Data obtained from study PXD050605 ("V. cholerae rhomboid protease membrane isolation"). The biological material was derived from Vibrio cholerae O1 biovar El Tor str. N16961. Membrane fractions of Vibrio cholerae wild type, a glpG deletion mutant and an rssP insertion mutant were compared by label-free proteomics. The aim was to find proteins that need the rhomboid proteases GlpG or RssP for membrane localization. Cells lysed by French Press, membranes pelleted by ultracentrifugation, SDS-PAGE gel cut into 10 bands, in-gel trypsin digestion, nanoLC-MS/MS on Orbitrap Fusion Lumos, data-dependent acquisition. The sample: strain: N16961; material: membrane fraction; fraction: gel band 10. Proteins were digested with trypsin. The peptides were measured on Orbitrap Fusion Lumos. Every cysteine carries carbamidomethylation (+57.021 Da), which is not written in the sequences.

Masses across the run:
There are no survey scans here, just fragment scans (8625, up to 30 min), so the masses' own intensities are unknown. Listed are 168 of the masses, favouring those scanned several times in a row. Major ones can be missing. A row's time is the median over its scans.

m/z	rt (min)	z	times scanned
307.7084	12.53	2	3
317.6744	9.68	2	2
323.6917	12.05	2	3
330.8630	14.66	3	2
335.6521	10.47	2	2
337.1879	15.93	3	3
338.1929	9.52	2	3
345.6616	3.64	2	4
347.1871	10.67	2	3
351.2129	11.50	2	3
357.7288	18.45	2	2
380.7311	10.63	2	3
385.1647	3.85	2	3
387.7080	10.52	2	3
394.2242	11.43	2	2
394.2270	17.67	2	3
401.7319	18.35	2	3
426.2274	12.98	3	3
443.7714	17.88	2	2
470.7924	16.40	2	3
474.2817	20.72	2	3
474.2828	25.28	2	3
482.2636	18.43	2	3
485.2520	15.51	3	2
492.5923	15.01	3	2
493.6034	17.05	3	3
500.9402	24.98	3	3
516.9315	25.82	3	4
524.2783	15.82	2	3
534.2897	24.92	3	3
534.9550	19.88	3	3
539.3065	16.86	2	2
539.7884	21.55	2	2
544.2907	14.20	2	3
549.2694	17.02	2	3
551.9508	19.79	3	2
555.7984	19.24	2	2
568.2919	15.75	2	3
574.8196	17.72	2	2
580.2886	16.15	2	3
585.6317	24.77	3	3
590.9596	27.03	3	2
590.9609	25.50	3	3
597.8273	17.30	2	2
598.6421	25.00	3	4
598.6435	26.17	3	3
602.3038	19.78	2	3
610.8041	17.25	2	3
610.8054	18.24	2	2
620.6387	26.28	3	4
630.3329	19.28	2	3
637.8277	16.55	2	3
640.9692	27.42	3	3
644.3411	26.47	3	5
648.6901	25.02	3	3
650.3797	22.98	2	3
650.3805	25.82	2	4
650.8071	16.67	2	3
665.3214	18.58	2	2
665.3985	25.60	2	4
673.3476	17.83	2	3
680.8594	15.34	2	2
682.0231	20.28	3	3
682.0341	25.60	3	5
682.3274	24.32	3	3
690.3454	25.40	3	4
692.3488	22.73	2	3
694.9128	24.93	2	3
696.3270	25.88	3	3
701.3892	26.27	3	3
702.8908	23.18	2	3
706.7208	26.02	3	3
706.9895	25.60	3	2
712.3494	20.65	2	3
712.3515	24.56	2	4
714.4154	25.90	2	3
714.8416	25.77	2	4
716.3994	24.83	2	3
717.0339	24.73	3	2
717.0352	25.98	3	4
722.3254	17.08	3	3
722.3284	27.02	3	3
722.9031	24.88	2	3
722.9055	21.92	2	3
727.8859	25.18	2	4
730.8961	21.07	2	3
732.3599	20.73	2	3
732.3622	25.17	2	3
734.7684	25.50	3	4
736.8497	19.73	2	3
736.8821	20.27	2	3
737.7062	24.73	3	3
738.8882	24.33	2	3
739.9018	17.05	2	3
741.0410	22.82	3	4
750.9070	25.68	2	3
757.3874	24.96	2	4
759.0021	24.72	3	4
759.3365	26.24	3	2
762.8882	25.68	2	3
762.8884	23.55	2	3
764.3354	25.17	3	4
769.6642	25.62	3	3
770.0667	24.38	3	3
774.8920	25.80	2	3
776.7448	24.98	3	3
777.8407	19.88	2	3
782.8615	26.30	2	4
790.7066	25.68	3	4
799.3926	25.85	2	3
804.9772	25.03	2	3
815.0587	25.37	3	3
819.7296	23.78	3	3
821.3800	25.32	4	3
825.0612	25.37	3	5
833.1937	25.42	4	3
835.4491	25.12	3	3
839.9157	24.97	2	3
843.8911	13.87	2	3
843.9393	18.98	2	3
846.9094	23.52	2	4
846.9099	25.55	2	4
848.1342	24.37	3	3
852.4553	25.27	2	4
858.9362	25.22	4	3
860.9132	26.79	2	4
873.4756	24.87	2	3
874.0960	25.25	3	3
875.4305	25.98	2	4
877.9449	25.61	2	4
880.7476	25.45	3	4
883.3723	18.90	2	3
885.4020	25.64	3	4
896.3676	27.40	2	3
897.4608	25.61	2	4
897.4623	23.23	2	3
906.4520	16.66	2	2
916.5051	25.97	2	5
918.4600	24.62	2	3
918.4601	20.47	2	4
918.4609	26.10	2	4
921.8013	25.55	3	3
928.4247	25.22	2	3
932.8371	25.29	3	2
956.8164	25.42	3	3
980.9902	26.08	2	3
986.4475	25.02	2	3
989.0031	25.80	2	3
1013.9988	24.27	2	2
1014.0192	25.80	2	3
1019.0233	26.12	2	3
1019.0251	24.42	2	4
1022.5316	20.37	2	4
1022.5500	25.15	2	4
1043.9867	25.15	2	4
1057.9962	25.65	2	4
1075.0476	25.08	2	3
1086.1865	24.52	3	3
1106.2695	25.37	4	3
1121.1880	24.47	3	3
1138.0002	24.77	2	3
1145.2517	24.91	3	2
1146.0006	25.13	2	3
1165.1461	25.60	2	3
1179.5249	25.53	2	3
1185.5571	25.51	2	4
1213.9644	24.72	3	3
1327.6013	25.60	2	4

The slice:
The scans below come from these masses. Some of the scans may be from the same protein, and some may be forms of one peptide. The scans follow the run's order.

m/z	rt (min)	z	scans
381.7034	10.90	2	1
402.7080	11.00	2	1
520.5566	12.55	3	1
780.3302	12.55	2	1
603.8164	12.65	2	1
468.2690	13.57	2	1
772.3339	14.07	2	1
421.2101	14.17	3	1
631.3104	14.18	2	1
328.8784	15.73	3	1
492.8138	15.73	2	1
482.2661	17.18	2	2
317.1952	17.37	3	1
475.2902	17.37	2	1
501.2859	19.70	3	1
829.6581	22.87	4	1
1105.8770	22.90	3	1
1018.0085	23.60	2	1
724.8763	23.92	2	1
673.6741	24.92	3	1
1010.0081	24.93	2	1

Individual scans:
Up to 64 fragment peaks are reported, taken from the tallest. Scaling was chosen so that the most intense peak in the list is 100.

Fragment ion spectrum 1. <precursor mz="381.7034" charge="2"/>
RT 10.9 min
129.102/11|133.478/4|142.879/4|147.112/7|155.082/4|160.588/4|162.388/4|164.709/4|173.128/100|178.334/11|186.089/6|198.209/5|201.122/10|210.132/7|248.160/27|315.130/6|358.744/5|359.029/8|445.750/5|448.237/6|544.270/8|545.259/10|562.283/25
Explained peaks: a2 (173.128) | y2 (248.160) | y5 (562.283) | y1-H2O (129.102) | y5-NH3 (545.259) | b2 (201.122) | y5-H2O (544.270) | y1 (147.112) | internal-NAE (315.130) | y4 (448.237)
First choice: SLNAETK
Estimated confidence: 95%

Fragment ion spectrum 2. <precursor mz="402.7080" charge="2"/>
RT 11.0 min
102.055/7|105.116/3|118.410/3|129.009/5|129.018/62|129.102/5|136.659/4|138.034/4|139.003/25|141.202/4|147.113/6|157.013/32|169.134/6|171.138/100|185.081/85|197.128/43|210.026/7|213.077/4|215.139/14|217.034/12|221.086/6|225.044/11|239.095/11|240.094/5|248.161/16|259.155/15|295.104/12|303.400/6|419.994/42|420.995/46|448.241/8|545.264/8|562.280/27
Compared with scan 1, this peptide measures about 42.01 Da heavier. Recurring here: scan 1's y1, y2, y4 and y5.
Explained peaks: y5 (562.280) | y2 (248.161) | a2 (215.139) | y5-NH3 (545.264) | y4 (448.241) | a1 (102.055) | y1 (147.113) | y1-H2O (129.102)
First choice: [Acetyl]-SLNAETK
Estimated confidence: 90%

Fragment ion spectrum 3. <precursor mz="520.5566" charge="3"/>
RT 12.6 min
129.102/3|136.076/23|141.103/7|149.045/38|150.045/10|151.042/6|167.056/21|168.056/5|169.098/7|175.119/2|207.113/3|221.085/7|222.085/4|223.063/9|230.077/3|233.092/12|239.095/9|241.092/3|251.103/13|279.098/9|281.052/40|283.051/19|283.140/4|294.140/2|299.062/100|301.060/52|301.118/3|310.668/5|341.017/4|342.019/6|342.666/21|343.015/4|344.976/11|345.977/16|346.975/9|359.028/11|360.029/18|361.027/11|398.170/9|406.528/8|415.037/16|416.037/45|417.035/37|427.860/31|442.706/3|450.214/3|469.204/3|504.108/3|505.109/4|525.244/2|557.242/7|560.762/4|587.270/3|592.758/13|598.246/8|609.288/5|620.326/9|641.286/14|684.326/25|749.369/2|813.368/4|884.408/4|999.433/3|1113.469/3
Explained peaks: y11^3+ (427.860) | y5 (684.326) | imm Y (136.076) | y5^2+ (342.666) | y11^2+ (641.286) | a2 (251.103) | y10^2+ (592.758) | y5-CH4SO (620.326) | b2 (279.098) | y9^2+ (557.242) | y5-CH4SO^2+ (310.668) | y11-CH4SO^2+ (609.288) | y6 (813.368) | y10-CH4SO^2+ (560.762) | y7 (884.408) | y9 (1113.469) | y8 (999.433) | y4 (587.270) | y7^2+ (442.706) | y3 (450.214) | y4^2+ (294.140) | y9-CH4SO^2+ (525.244) | y6-CH4SO (749.369) | y1 (175.119)
First choice: YDPANDAEPHM[Oxidation]QR
Estimated confidence: 99%

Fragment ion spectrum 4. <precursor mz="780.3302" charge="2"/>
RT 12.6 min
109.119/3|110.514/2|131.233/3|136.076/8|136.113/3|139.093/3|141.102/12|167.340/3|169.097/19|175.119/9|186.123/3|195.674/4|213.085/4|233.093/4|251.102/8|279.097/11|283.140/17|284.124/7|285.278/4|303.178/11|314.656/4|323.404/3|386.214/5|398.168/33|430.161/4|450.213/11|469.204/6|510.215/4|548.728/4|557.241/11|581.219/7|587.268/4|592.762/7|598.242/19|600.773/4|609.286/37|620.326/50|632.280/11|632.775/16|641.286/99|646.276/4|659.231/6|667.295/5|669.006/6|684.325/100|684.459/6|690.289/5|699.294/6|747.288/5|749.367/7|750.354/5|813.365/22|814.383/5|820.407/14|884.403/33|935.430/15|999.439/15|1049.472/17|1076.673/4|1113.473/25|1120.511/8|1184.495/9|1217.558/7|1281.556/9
The same neutral mass as scan 3, at another charge and at about the same time. The peaks in common include that scan's y5, y6, y7, y8, y9, y9^2+, y10^2+ and y11^2+.
Explained peaks: y5 (684.325) | y11^2+ (641.286) | y5-CH4SO (620.326) | y11-CH4SO^2+ (609.286) | internal-DPAN (398.168) | y7 (884.403) | y9 (1113.473) | y6 (813.365) | internal-PA (169.097) | internal-PANDAE (598.242) | internal-PAN (283.140) | y9-CH4SO (1049.472) | y11-NH3^2+ (632.775) | y8 (999.439) | y8-CH4SO (935.430) | y7-CH4SO (820.407) | internal-PA-CO (141.102) | y3 (450.213) | b2 (279.097) | y9^2+ (557.241) | y11-H2O^2+ (632.280) | y2 (303.178) | y11 (1281.556) | y1 (175.119) | a2 (251.102) | imm Y (136.076) | y10-CH4SO (1120.511) | internal-DPA (284.124) | y10^2+ (592.762) | y11-CH4SO (1217.558) | y6-CH4SO (749.367) | b6-NH3 (659.231) | internal-PANDA (469.204) | y3-CH4SO (386.214) | y5-NH3 (667.295) | y12-NH3^2+ (690.289) | b7 (747.288) | y4 (587.268) | y9-NH3^2+ (548.728) | internal-DP (213.085) | internal-PHM[Oxidation]Q (510.215)
First choice: YDPANDAEPHM[Oxidation]QR
Estimated confidence: 99%

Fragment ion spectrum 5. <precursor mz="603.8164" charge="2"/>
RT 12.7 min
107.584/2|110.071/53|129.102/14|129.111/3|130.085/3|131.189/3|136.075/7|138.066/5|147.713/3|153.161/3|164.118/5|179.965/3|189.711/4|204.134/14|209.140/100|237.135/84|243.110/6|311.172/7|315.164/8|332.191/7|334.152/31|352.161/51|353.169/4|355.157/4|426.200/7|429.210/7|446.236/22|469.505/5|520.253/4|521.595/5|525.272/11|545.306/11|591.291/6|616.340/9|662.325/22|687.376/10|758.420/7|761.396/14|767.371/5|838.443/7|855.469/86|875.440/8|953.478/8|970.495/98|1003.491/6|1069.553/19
Explained peaks: a2 (209.140) | y10 (970.495) | y9 (855.469) | b2 (237.135) | imm H (110.071) | b3 (352.161) | b3-H2O (334.152) | b7 (662.325) | y4 (446.236) | y11 (1069.553) | b8 (761.396) | y1-H2O (129.102) | y2 (204.134) | y5 (545.306) | y7 (687.376) | y6 (616.340) | b9 (875.440) | y3-NH3 (315.164) | y10-NH3 (953.478) | y3 (332.191) | y9-NH3 (838.443) | y4-NH3 (429.210) | y8 (758.420) | internal-PAAA (311.172) | internal-NQ (243.110) | b6 (591.291) | b10 (1003.491) | b5 (520.253) | y1-NH3 (130.085)
First choice: HVDPAAAVNQGK
Estimated confidence: 99%

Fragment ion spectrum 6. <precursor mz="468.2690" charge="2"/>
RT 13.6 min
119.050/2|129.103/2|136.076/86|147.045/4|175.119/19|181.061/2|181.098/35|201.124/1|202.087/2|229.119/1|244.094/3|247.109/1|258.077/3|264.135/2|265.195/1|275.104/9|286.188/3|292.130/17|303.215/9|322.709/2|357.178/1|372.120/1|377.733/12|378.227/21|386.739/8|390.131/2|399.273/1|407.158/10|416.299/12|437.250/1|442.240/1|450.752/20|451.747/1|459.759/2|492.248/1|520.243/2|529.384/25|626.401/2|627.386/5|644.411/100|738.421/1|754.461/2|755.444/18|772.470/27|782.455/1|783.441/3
Explained peaks: y5 (644.411) | imm Y (136.076) | y6 (772.470) | y4 (529.384) | y6-NH3^2+ (378.227) | y1 (175.119) | y6-NH3 (755.444) | b2 (292.130) | y3 (416.299) | y6-H2O^2+ (377.733) | b3 (407.158) | b2-NH3 (275.104) | y2 (303.215) | y6^2+ (386.739) | y5-NH3 (627.386) | internal-QD (244.094) | y2-NH3 (286.188) | prec-NH3^2+ (459.759) | y5^2+ (322.709) | b3-NH3 (390.131) | b4 (520.243) | a2 (264.135) | y6-H2O (754.461) | y5-H2O (626.401) | a4 (492.248) | internal-QDL (357.178) | internal-DL (229.119) | y4^2+ (265.195) | y3-NH3 (399.273) | internal-DL-CO (201.124)
First choice: YQDLIKR
Estimated confidence: 99%

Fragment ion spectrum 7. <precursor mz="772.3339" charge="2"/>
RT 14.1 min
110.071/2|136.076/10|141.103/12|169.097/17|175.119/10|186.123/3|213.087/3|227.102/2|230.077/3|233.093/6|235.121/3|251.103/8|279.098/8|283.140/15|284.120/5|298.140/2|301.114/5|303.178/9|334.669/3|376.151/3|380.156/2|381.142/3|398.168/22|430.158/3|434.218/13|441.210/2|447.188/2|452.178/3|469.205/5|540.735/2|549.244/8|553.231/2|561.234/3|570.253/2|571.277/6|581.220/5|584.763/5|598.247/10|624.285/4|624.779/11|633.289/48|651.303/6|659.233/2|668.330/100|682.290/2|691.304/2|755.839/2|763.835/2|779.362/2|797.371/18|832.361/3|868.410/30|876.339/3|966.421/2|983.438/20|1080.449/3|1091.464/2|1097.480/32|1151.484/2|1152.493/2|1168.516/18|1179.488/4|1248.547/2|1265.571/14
Relative to scan 4, this peptide measures about 15.99 Da lighter. The peaks in common include that scan's b2, y1 and y2. Shifted by that mass: scan 4's y3 to 434.218, y4 to 571.277, y5 to 668.330, y6 to 797.371, y7 to 868.410.
Explained peaks: y5 (668.330) | y11^2+ (633.289) | y9 (1097.480) | y7 (868.410) | internal-DPAN (398.168) | y8 (983.438) | y10 (1168.516) | y6 (797.371) | internal-PA (169.097) | internal-PAN (283.140) | y11 (1265.571) | y3 (434.218) | internal-PA-CO (141.103) | y11-NH3^2+ (624.779) | imm Y (136.076) | y1 (175.119) | internal-PANDAE (598.247) | y2 (303.178) | a2 (251.103) | y9^2+ (549.244) | b2 (279.098) | y4 (571.277) | y5-NH3 (651.303) | internal-AND (301.114) | internal-PANDA (469.205) | y10^2+ (584.763) | y11-H2O^2+ (624.285) | internal-PH (235.121) | y9-NH3 (1080.449) | b3 (376.151) | internal-NDAE (430.158) | internal-ND (230.077) | b8 (876.339) | internal-DP (213.087) | b5 (561.234) | internal-EP (227.102) | y11-NH3 (1248.547) | internal-AEP (298.140) | b4 (447.188) | y6-H2O (779.362) | y10-NH3 13C (1152.493) | y10-NH3 (1151.484) | b6-NH3 (659.233) | y12-NH3^2+ (682.290) | y9-NH3^2+ (540.735) | imm H (110.071)
First choice: YDPANDAEPHMQR
Estimated confidence: 99%

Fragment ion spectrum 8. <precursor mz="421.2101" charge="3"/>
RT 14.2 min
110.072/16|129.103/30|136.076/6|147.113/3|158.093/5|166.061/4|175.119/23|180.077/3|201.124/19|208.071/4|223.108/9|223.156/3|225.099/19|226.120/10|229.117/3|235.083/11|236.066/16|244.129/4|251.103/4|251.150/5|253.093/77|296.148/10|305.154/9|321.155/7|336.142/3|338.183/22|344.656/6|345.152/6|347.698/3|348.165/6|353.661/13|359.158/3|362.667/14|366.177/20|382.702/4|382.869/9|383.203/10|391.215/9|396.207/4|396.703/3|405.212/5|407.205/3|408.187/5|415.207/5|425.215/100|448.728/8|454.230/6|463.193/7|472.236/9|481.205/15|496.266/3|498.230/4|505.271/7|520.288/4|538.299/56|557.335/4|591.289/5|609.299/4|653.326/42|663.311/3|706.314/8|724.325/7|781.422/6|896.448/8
Explained peaks: y3 (425.215) | b2 (253.093) | y4 (538.299) | y5 (653.326) | y1 (175.119) | y2 (338.183) | b3 (366.177) | a2 (225.099) | internal-LS (201.124) | imm H (110.072) | b4 (481.205) | b6^2+ (362.667) | b6-H2O^2+ (353.661) | b2-H2O (235.083) | b5-H2O^2+ (296.148) | y9^3+ 13C (383.203) | b5^2+ (305.154) | y9^3+ (382.869) | y6^2+ (391.215) | internal-SY-CO (223.108) | b6-H2O (706.314) | y7 (896.448) | y7^2+ (448.728) | y2-NH3 (321.155) | y8^2+ (505.271) | b6 (724.325) | b4-H2O (463.193) | imm Y (136.076) | b3-H2O (348.165) | y6 (781.422) | y3-NH3 (408.187) | b5-H2O (591.289) | prec-H2O^3+ (415.207) | internal-HL (251.150) | y1-NH3 (158.093) | b5 (609.299) | y6-NH3^2+ (382.702) | internal-DK (244.129) | internal-SY (251.103) | y4-H2O (520.288) | internal-LD (229.117) | y3-H2O (407.205) | internal-DKD (359.158) | y8-H2O^2+ (496.266) | internal-HL-CO (223.156)
First choice: DHLDKDLSYR
Estimated confidence: 99%

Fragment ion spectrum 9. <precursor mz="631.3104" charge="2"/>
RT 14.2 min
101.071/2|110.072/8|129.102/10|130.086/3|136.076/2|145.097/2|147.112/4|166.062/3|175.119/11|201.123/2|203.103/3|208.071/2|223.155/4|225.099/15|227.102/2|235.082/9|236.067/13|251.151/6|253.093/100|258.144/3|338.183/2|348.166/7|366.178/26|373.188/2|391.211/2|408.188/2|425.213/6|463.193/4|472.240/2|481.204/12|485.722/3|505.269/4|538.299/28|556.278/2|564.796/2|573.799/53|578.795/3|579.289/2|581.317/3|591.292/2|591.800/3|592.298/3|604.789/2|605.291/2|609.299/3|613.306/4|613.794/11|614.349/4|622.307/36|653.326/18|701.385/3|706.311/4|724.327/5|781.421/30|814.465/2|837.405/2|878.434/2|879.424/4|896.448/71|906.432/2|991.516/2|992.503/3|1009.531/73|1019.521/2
Same neutral mass as scan 8, at another charge and at about the same time. Recurring here: that scan's y2, y3, y4, y5, y6, y6^2+, y7 and y8^2+.
Explained peaks: b2 (253.093) | y8 (1009.531) | y7 (896.448) | y9^2+ (573.799) | prec-H2O^2+ (622.307) | y6 (781.421) | y4 (538.299) | b3 (366.178) | y5 (653.326) | a2 (225.099) | b4 (481.204) | y1 (175.119) | b2-H2O (235.082) | imm H (110.072) | b3-H2O (348.166) | internal-HL (251.151) | y3 (425.213) | b6 (724.327) | internal-HL-CO (223.155) | y8^2+ (505.269) | b4-H2O (463.193) | b6-H2O (706.311) | y7-NH3 (879.424) | b5 (609.299) | y8-NH3 (992.503) | y2 (338.183) | imm Y (136.076) | b5-H2O (591.292) | y7-H2O (878.434) | y8-H2O (991.516) | y9-H2O^2+ (564.796) | b8-H2O (906.432) | y6^2+ (391.211) | y3-NH3 (408.188) | internal-LS (201.123) | internal-LDKD (472.240) | b7 (837.405)
First choice: DHLDKDLSYR
Estimated confidence: 99%

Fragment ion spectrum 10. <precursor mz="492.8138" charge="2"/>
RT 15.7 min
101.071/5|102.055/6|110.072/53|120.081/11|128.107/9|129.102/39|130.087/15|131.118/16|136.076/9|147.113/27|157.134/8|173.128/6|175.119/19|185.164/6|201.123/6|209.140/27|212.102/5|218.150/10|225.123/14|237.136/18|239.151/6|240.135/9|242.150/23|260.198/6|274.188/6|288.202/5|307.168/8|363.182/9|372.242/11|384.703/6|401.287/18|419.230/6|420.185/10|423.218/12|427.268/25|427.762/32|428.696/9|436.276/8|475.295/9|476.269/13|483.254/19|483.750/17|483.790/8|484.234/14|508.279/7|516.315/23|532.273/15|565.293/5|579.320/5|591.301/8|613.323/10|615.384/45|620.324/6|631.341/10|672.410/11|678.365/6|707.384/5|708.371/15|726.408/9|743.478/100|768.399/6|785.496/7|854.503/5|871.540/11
Explained peaks: y6 (743.478) | y5 (615.384) | y7-NH3^2+ (427.762) | y7-H2O^2+ (427.268) | y4 (516.315) | b2 (242.150) | y1 (175.119) | y3 (401.287) | b2-NH3 (225.123) | y6^2+ (372.242) | y7 (871.540) | y7^2+ (436.276) | y7-NH3 (854.503) | imm Q (101.071) | y2 (288.202)
First choice: IQKVDILR
Estimated confidence: 99%
Another precursor seems to contribute: HVASIAEHVANEAK, charge 3, m/z 492.59; its peaks: y1 (147.113) | y2 (218.150) | b2 (237.136) | y5 (532.273) | y6 (631.341) | b7 (708.371) | y7 (768.399)

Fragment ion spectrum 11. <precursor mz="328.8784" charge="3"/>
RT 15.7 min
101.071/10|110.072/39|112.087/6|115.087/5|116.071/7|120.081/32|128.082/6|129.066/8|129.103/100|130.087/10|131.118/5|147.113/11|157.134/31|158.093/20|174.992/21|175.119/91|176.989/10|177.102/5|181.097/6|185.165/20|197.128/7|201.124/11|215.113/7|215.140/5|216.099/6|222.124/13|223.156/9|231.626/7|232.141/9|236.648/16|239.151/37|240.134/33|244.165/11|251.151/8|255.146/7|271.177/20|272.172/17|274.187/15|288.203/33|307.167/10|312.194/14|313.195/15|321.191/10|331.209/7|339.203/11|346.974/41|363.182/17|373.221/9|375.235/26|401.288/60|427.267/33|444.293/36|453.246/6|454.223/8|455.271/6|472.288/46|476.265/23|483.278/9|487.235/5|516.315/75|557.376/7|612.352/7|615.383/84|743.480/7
Same neutral mass as scan 10, in a different charge state and at about the same time. Shared peaks include that scan's y1, y2, y3, y4, y5 and y6.
Explained peaks: y1 (175.119) | y5 (615.383) | y4 (516.315) | y3 (401.288) | y2 (288.203) | y7-H2O^2+ (427.267) | y2-NH3 (271.177) | y1-NH3 (158.093) | imm Q (101.071) | y6 (743.480) | imm R-NH3 (112.087)
First choice: IQKVDILR
Estimated confidence: 99%

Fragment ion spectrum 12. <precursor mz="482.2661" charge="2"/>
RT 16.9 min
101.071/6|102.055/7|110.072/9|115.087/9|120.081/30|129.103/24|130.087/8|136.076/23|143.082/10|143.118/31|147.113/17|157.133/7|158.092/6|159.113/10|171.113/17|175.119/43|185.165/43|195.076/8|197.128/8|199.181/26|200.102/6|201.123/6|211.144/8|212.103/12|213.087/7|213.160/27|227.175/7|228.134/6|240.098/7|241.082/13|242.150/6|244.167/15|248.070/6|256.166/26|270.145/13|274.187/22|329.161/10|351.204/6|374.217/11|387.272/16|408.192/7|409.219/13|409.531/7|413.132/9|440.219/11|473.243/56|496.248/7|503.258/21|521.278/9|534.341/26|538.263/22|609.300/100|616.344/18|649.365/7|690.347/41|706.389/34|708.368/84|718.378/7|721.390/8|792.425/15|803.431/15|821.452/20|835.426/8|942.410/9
Explained peaks: y5 (609.300) | y6 (708.368) | y1 (175.119) | b3 (256.166) | imm Y (136.076) | y4 (538.263) | y7 (821.452) | y3 (409.219) | b2 (143.082) | a2 (115.087) | imm E (102.055) | b7 (718.378) | y1-NH3 (158.092)
First choice: AAIVAEYAR
Estimated confidence: 99%

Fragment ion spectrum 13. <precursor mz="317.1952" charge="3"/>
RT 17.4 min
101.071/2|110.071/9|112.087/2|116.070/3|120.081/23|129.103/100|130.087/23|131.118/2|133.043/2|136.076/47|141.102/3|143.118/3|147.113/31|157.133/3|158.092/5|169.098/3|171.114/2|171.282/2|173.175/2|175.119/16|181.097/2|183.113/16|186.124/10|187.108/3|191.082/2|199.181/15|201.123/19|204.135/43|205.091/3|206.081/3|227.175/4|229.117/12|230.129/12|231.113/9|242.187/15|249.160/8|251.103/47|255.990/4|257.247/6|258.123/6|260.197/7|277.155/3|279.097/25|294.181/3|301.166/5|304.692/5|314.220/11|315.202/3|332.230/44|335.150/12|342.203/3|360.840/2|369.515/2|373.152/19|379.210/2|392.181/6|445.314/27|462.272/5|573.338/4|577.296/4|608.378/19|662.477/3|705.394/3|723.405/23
Explained peaks: y1-H2O (129.103) | imm Y (136.076) | y3 (332.230) | y2 (204.135) | y1 (147.113) | y4 (445.314) | y1-NH3 (130.087) | y6 (723.405) | y5 (608.378) | a2 (199.181) | y3-H2O (314.220) | y2-H2O (186.124) | internal-LDY (392.181) | y5^2+ (304.692) | internal-YLKG (462.272) | b2 (227.175) | y6-H2O (705.394) | y2-NH3 (187.108) | b3 (342.203) | y3-NH3 (315.202)
First choice: LLDYLKGK
Estimated confidence: 99%

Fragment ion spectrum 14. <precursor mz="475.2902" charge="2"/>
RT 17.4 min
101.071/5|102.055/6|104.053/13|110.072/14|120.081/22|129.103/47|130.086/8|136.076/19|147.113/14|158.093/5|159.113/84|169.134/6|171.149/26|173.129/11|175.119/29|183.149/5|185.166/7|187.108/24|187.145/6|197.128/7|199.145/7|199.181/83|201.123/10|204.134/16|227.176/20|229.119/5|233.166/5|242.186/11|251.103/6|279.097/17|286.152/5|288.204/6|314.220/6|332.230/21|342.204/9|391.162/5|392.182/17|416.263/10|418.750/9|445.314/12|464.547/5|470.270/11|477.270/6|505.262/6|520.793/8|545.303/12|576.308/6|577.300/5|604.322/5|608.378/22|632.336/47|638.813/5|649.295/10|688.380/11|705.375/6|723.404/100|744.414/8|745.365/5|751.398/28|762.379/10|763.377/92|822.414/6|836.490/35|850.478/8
The same neutral mass as scan 13, in a different charge state and at about the same time. Shared peaks include scan 13's b2, b3, y1, y2, y3, y4, y5 and y6.
Explained peaks: y6 (723.404) | a2 (199.181) | y1-H2O (129.103) | y7 (836.490) | y2-NH3 (187.108) | y5 (608.378) | y3 (332.230) | b2 (227.176) | imm Y (136.076) | internal-LDY (392.182) | y2 (204.134) | y1 (147.113) | y4 (445.314) | y7^2+ (418.750) | b3 (342.204) | y1-NH3 (130.086) | b4 (505.262) | a4 (477.270) | y3-H2O (314.220)
First choice: LLDYLKGK
Estimated confidence: 99%

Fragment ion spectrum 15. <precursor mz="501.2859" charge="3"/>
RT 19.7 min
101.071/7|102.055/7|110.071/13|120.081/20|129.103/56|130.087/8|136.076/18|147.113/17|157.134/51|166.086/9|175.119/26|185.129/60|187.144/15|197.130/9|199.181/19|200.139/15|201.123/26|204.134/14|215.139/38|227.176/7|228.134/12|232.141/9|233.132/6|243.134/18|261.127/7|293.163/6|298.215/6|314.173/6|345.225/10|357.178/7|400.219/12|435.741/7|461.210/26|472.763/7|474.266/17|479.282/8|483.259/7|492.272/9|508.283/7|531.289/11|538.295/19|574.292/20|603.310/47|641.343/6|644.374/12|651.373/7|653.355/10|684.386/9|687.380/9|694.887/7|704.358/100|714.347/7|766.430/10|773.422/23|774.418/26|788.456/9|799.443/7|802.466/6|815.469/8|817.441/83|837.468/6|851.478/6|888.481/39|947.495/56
Explained peaks: y8 (947.495) | a2 (215.139) | y1 (175.119) | y4 (461.210) | y5 (574.292) | y9^2+ (538.295) | b2 (243.134) | imm Y (136.076) | y6 (687.380) | b7 (815.469) | imm E (102.055) | y12^2+ (694.887) | b3 (314.173)
First choice: LEAIKPYIIGNDR
Estimated confidence: 99%

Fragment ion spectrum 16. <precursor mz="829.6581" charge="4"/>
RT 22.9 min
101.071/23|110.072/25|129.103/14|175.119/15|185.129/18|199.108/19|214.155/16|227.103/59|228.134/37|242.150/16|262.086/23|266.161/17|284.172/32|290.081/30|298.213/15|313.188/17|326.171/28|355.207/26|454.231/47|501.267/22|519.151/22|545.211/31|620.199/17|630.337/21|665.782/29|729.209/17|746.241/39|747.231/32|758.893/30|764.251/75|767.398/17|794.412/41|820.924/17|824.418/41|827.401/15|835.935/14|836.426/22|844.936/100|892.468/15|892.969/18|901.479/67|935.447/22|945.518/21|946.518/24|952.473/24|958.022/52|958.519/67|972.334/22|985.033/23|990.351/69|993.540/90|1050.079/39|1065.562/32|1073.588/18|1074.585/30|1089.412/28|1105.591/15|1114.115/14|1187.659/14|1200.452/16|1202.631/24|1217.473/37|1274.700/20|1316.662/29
Explained peaks: y15^2+ (844.936) | y18^2+ (993.540) | b7 (764.251) | b9 (990.351) | y17^2+ 13C (958.519) | y16^2+ (901.479) | internal-PE (227.103) | y17^2+ (958.022) | internal-PEVQ (454.231) | y14^2+ (794.412) | y7 (824.418) | y19^2+ (1050.079) | b7-H2O (746.241) | b11 (1217.473) | internal-VQ (228.134) | b7-NH3 (747.231) | y9 (1065.562) | y2 (284.172) | y13^2+ (758.893) | b2 (290.081) | y11 (1316.662) | internal-PEV (326.171) | b10 (1089.412) | y3 (355.207) | imm H (110.072) | y8 (952.473) | y10 (1202.631) | a2 (262.086) | y18-NH3^2+ (985.033) | imm Q (101.071) | y15-NH3^2+ (836.426) | b9-H2O (972.334) | y8-NH3 (935.447) | b4 (519.151) | y5 (630.337) | internal-PE-CO (199.108) | y16-NH3^2+ (892.969) | internal-IA (185.129) | y2-H2O (266.161) | y6 (767.398) | b5 (620.199) | internal-QIA (313.188) | internal-QI (242.150) | b11-NH3 (1200.452) | internal-QI-CO (214.155) | internal-IAL (298.213) | y20-NH3^2+ (1105.591) | y16-H2O^2+ (892.468) | y15-H2O^2+ (835.935) | y20^2+ (1114.115) | y1-H2O (129.103)
First choice: CENDTGSPEVQIALLTASINHLQGHFQAHK
Estimated confidence: 99%

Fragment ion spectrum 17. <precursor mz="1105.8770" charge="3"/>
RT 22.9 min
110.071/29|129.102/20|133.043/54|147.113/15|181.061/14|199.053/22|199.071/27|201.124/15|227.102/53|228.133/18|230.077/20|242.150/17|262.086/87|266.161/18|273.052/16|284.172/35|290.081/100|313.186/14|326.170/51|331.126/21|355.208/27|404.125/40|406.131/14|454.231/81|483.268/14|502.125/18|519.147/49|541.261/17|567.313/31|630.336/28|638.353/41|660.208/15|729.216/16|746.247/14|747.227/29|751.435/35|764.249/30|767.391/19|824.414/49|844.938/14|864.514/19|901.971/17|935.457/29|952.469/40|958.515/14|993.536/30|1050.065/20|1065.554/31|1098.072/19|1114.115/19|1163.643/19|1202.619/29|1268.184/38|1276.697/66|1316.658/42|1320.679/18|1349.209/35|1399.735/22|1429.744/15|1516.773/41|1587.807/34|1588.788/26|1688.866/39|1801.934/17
The same neutral mass as scan 16, in a different charge state and at about the same time. The peaks in common include scan 16's y8, y9, y10, y11, y15^2+, y18^2+, y19^2+ and y20^2+.
Explained peaks: b2 (290.081) | a2 (262.086) | internal-PEVQ (454.231) | y23^2+ (1276.697) | a1 (133.043) | internal-PE (227.102) | internal-PEV (326.170) | y7 (824.414) | b4 (519.147) | y11 (1316.658) | internal-PEVQIA (638.353) | y13 (1516.773) | b3 (404.125) | y8 (952.469) | y15 (1688.866) | y23-NH3^2+ (1268.184) | y2 (284.172) | y14 (1587.807) | internal-PEVQI (567.313) | y9 (1065.554) | y18^2+ (993.536) | b7 (764.249) | y10 (1202.619) | y8-NH3 (935.457) | imm H (110.071) | b7-NH3 (747.227) | y5 (630.336) | y3 (355.208) | internal-NDT (331.126) | y1-H2O (129.102) | y19^2+ (1050.065) | internal-ND (230.077) | y6 (767.391) | y21^2+ (1163.643) | y20^2+ (1114.115) | y2-H2O (266.161) | internal-VQ (228.133) | b4-NH3 (502.125) | y16 (1801.934) | internal-QI (242.150) | y12 (1429.744) | y1 (147.113) | internal-SI (201.124) | internal-QIA (313.186) | y4 (483.268) | b7-H2O (746.247) | y15^2+ (844.938)
First choice: CENDTGSPEVQIALLTASINHLQGHFQAHK
Estimated confidence: 99%

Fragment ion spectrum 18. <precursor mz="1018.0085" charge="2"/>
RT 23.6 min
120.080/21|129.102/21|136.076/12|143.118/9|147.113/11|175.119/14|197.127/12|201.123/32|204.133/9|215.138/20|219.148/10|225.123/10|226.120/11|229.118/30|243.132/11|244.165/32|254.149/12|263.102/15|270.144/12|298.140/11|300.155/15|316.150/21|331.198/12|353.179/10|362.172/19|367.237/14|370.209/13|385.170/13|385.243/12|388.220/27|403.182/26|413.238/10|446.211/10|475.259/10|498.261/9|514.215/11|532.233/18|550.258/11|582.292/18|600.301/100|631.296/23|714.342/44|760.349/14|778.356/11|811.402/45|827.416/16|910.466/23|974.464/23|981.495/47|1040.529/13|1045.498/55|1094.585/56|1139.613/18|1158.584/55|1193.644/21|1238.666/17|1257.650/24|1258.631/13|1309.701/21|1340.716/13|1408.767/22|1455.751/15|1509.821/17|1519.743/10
Explained peaks: y6 (600.301) | y11-CH4SO (1094.585) | y10 (1045.498) | y11 (1158.584) | y10-CH4SO (981.495) | y7 (714.342) | a2 (201.123) | y2 (244.165) | b2 (229.118) | y4 (388.220) | b4 (403.182) | y12 (1257.650) | b6 (631.296) | y9-CH4SO (910.466) | y9 (974.464) | b3 (316.150) | y12-CH4SO (1193.644) | imm F (120.080) | y1-H2O (129.102) | internal-DFV (362.172) | y6-H2O (582.292) | y8 (827.416) | internal-DF (263.102) | y14-CH4SO (1455.751) | b7-H2O (760.349) | y4-H2O (370.209) | y13-CH4SO (1340.716) | b4-H2O (385.170) | y3 (331.198) | b3-H2O (298.140) | b7 (778.356) | y1 (147.113) | y14 (1519.743) | b5-H2O (498.261)
First choice: VESSLDFVIAM[Oxidation]LNPDGSPK
Estimated confidence: 99%
Another precursor seems to contribute: ELGILTVAVVTKPFSFEGK, charge 2, m/z 1018.08; its peaks: y2 (204.133) | b2 (243.132) | b3 (300.155) | b4 (413.238) | y7 (811.402) | y10 (1139.613) | y14 (1509.821)

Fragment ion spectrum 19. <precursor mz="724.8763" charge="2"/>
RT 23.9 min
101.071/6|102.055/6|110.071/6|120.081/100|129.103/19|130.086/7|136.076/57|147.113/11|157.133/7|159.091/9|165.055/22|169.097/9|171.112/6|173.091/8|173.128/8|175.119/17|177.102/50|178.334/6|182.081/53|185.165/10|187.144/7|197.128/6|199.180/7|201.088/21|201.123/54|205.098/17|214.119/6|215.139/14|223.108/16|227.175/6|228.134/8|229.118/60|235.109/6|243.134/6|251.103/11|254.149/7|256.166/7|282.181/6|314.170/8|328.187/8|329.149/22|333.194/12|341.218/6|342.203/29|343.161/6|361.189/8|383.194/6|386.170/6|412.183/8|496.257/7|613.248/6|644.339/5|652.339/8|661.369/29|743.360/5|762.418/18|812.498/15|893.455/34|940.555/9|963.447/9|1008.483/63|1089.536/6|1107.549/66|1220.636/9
Explained peaks: imm F (120.081) | y9 (1107.549) | y8 (1008.483) | b2 (229.118) | a2 (201.123) | y7 (893.455) | b3 (342.203) | y5 (661.369) | y6 (762.418) | y1 (175.119) | internal-IE-CO (215.139) | y10 (1220.636) | internal-IVD (328.187) | internal-LI-CO (199.180) | y9-H2O (1089.536) | internal-LI (227.175) | internal-IE (243.134) | imm E (102.055) | y5-NH3 (644.339)
First choice: DLIVDMTPFIER
Estimated confidence: 99%

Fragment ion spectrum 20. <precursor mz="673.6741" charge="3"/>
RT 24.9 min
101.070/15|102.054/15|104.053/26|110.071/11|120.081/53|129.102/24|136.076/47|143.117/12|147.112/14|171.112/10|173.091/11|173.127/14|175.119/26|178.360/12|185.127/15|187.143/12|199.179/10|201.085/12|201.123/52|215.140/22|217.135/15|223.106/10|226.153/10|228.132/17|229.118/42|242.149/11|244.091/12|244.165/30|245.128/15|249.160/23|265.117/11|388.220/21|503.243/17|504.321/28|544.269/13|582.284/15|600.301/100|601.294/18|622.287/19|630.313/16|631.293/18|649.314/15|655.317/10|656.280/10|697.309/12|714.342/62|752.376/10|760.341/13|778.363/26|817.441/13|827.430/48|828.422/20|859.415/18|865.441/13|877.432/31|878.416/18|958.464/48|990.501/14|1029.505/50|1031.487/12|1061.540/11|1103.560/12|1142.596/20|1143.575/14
Against scan 18, this peptide measures about 16.00 Da lighter. Shared peaks include that scan's b6, b7, y1, y2, y4, y6, y7 and y8. Moved by the same mass: scan 18's y9 to 958.464, y10 to 1029.505, y11 to 1142.596.
Explained peaks: y6 (600.301) | y7 (714.342) | imm F (120.081) | a2 (201.123) | y10 (1029.505) | y9 (958.464) | y8 (827.430) | b2 (229.118) | b8 (877.432) | y2 (244.165) | imm M (104.053) | b7 (778.363) | y1-H2O (129.102) | y4 (388.220) | y11 (1142.596) | b6 (631.293) | b8-H2O (859.415) | internal-LN (228.132) | y5 (503.243) | imm E (102.054) | internal-IA (185.127) | y6-H2O (582.284) | b9 (990.501) | y1 (147.112) | b7-H2O (760.341) | y7-NH3 (697.309) | b10 (1061.540) | y2-H2O (226.153) | y14^2+ (752.376)
First choice: VESSLDFVIAMLNPDGSPK
Estimated confidence: 99%

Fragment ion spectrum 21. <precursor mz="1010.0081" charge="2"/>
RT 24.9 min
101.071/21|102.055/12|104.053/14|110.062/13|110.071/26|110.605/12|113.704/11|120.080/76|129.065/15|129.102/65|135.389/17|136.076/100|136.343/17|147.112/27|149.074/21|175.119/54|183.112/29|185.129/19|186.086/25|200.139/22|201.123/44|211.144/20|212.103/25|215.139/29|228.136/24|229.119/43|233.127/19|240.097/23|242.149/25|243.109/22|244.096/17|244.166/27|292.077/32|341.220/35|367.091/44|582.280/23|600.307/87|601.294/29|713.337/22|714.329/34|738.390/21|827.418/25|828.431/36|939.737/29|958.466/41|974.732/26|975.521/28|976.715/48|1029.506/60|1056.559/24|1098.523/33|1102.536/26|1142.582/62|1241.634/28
The same neutral mass as scan 20, in a different charge state and at about the same time. Shared peaks include scan 20's y1, y2, y6, y7, y8, y9, y10 and y11.
Explained peaks: y6 (600.307) | imm F (120.080) | y1-H2O (129.102) | y11 (1142.582) | y10 (1029.506) | a2 (201.123) | b2 (229.119) | y9 (958.466) | y7 (714.329) | y12 (1241.634) | y1 (147.112) | y2 (244.166) | y8 (827.418) | y6-H2O (582.280) | imm M (104.053) | imm E (102.055)
First choice: VESSLDFVIAMLNPDGSPK
Estimated confidence: 99%

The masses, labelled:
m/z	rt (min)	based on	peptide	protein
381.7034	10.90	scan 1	SLNAETK	rpsO
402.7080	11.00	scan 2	[Acetyl]-SLNAETK	rpsO
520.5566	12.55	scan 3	YDPANDAEPHM[Oxidation]QR	Succinate dehydrogenase iron-sulfur subunit (Q9KNS4)
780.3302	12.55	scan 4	YDPANDAEPHM[Oxidation]QR	Succinate dehydrogenase iron-sulfur subunit (Q9KNS4)
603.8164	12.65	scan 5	HVDPAAAVNQGK	Succinate dehydrogenase iron-sulfur subunit (Q9KNS4)
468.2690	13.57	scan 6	YQDLIKR	rpsO
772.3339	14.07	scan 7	YDPANDAEPHMQR	Succinate dehydrogenase iron-sulfur subunit (Q9KNS4)
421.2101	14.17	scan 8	DHLDKDLSYR	Succinate dehydrogenase iron-sulfur subunit (Q9KNS4)
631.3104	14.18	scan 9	DHLDKDLSYR	Succinate dehydrogenase iron-sulfur subunit (Q9KNS4)
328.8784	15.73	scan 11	IQKVDILR	Succinate dehydrogenase iron-sulfur subunit (Q9KNS4)
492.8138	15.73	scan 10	IQKVDILR	Succinate dehydrogenase iron-sulfur subunit (Q9KNS4)
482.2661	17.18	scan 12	AAIVAEYAR	rpsO
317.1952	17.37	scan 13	LLDYLKGK	rpsO
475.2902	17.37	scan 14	LLDYLKGK	rpsO
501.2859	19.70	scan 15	LEAIKPYIIGNDR	Succinate dehydrogenase iron-sulfur subunit (Q9KNS4)
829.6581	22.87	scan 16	CENDTGSPEVQIALLTASINHLQGHFQAHK	rpsO
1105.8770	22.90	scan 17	CENDTGSPEVQIALLTASINHLQGHFQAHK	rpsO
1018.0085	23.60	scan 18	VESSLDFVIAM[Oxidation]LNPDGSPK	Succinate dehydrogenase iron-sulfur subunit (Q9KNS4)
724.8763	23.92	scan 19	DLIVDMTPFIER	Succinate dehydrogenase iron-sulfur subunit (Q9KNS4)
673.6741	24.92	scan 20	VESSLDFVIAMLNPDGSPK	Succinate dehydrogenase iron-sulfur subunit (Q9KNS4)
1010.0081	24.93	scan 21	VESSLDFVIAMLNPDGSPK	Succinate dehydrogenase iron-sulfur subunit (Q9KNS4)

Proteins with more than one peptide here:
- Scans 1, 2, 6, 12, 13, 14, 16 and 17: 5 peptides of Small ribosomal subunit protein uS15 (rpsO, Q9KU77). These scans cover residues 2-47, 66-73 and 78-84 of its 89 residues.
- Scans 3, 4, 5, 7, 8, 9, 10, 11, 15, 18, 19, 20 and 21: 7 peptides of Succinate dehydrogenase iron-sulfur subunit (VC_2657, Q9KNS4). These scans cover residues 6-26, 46-55, 102-126 and 218-248 of its 252 residues.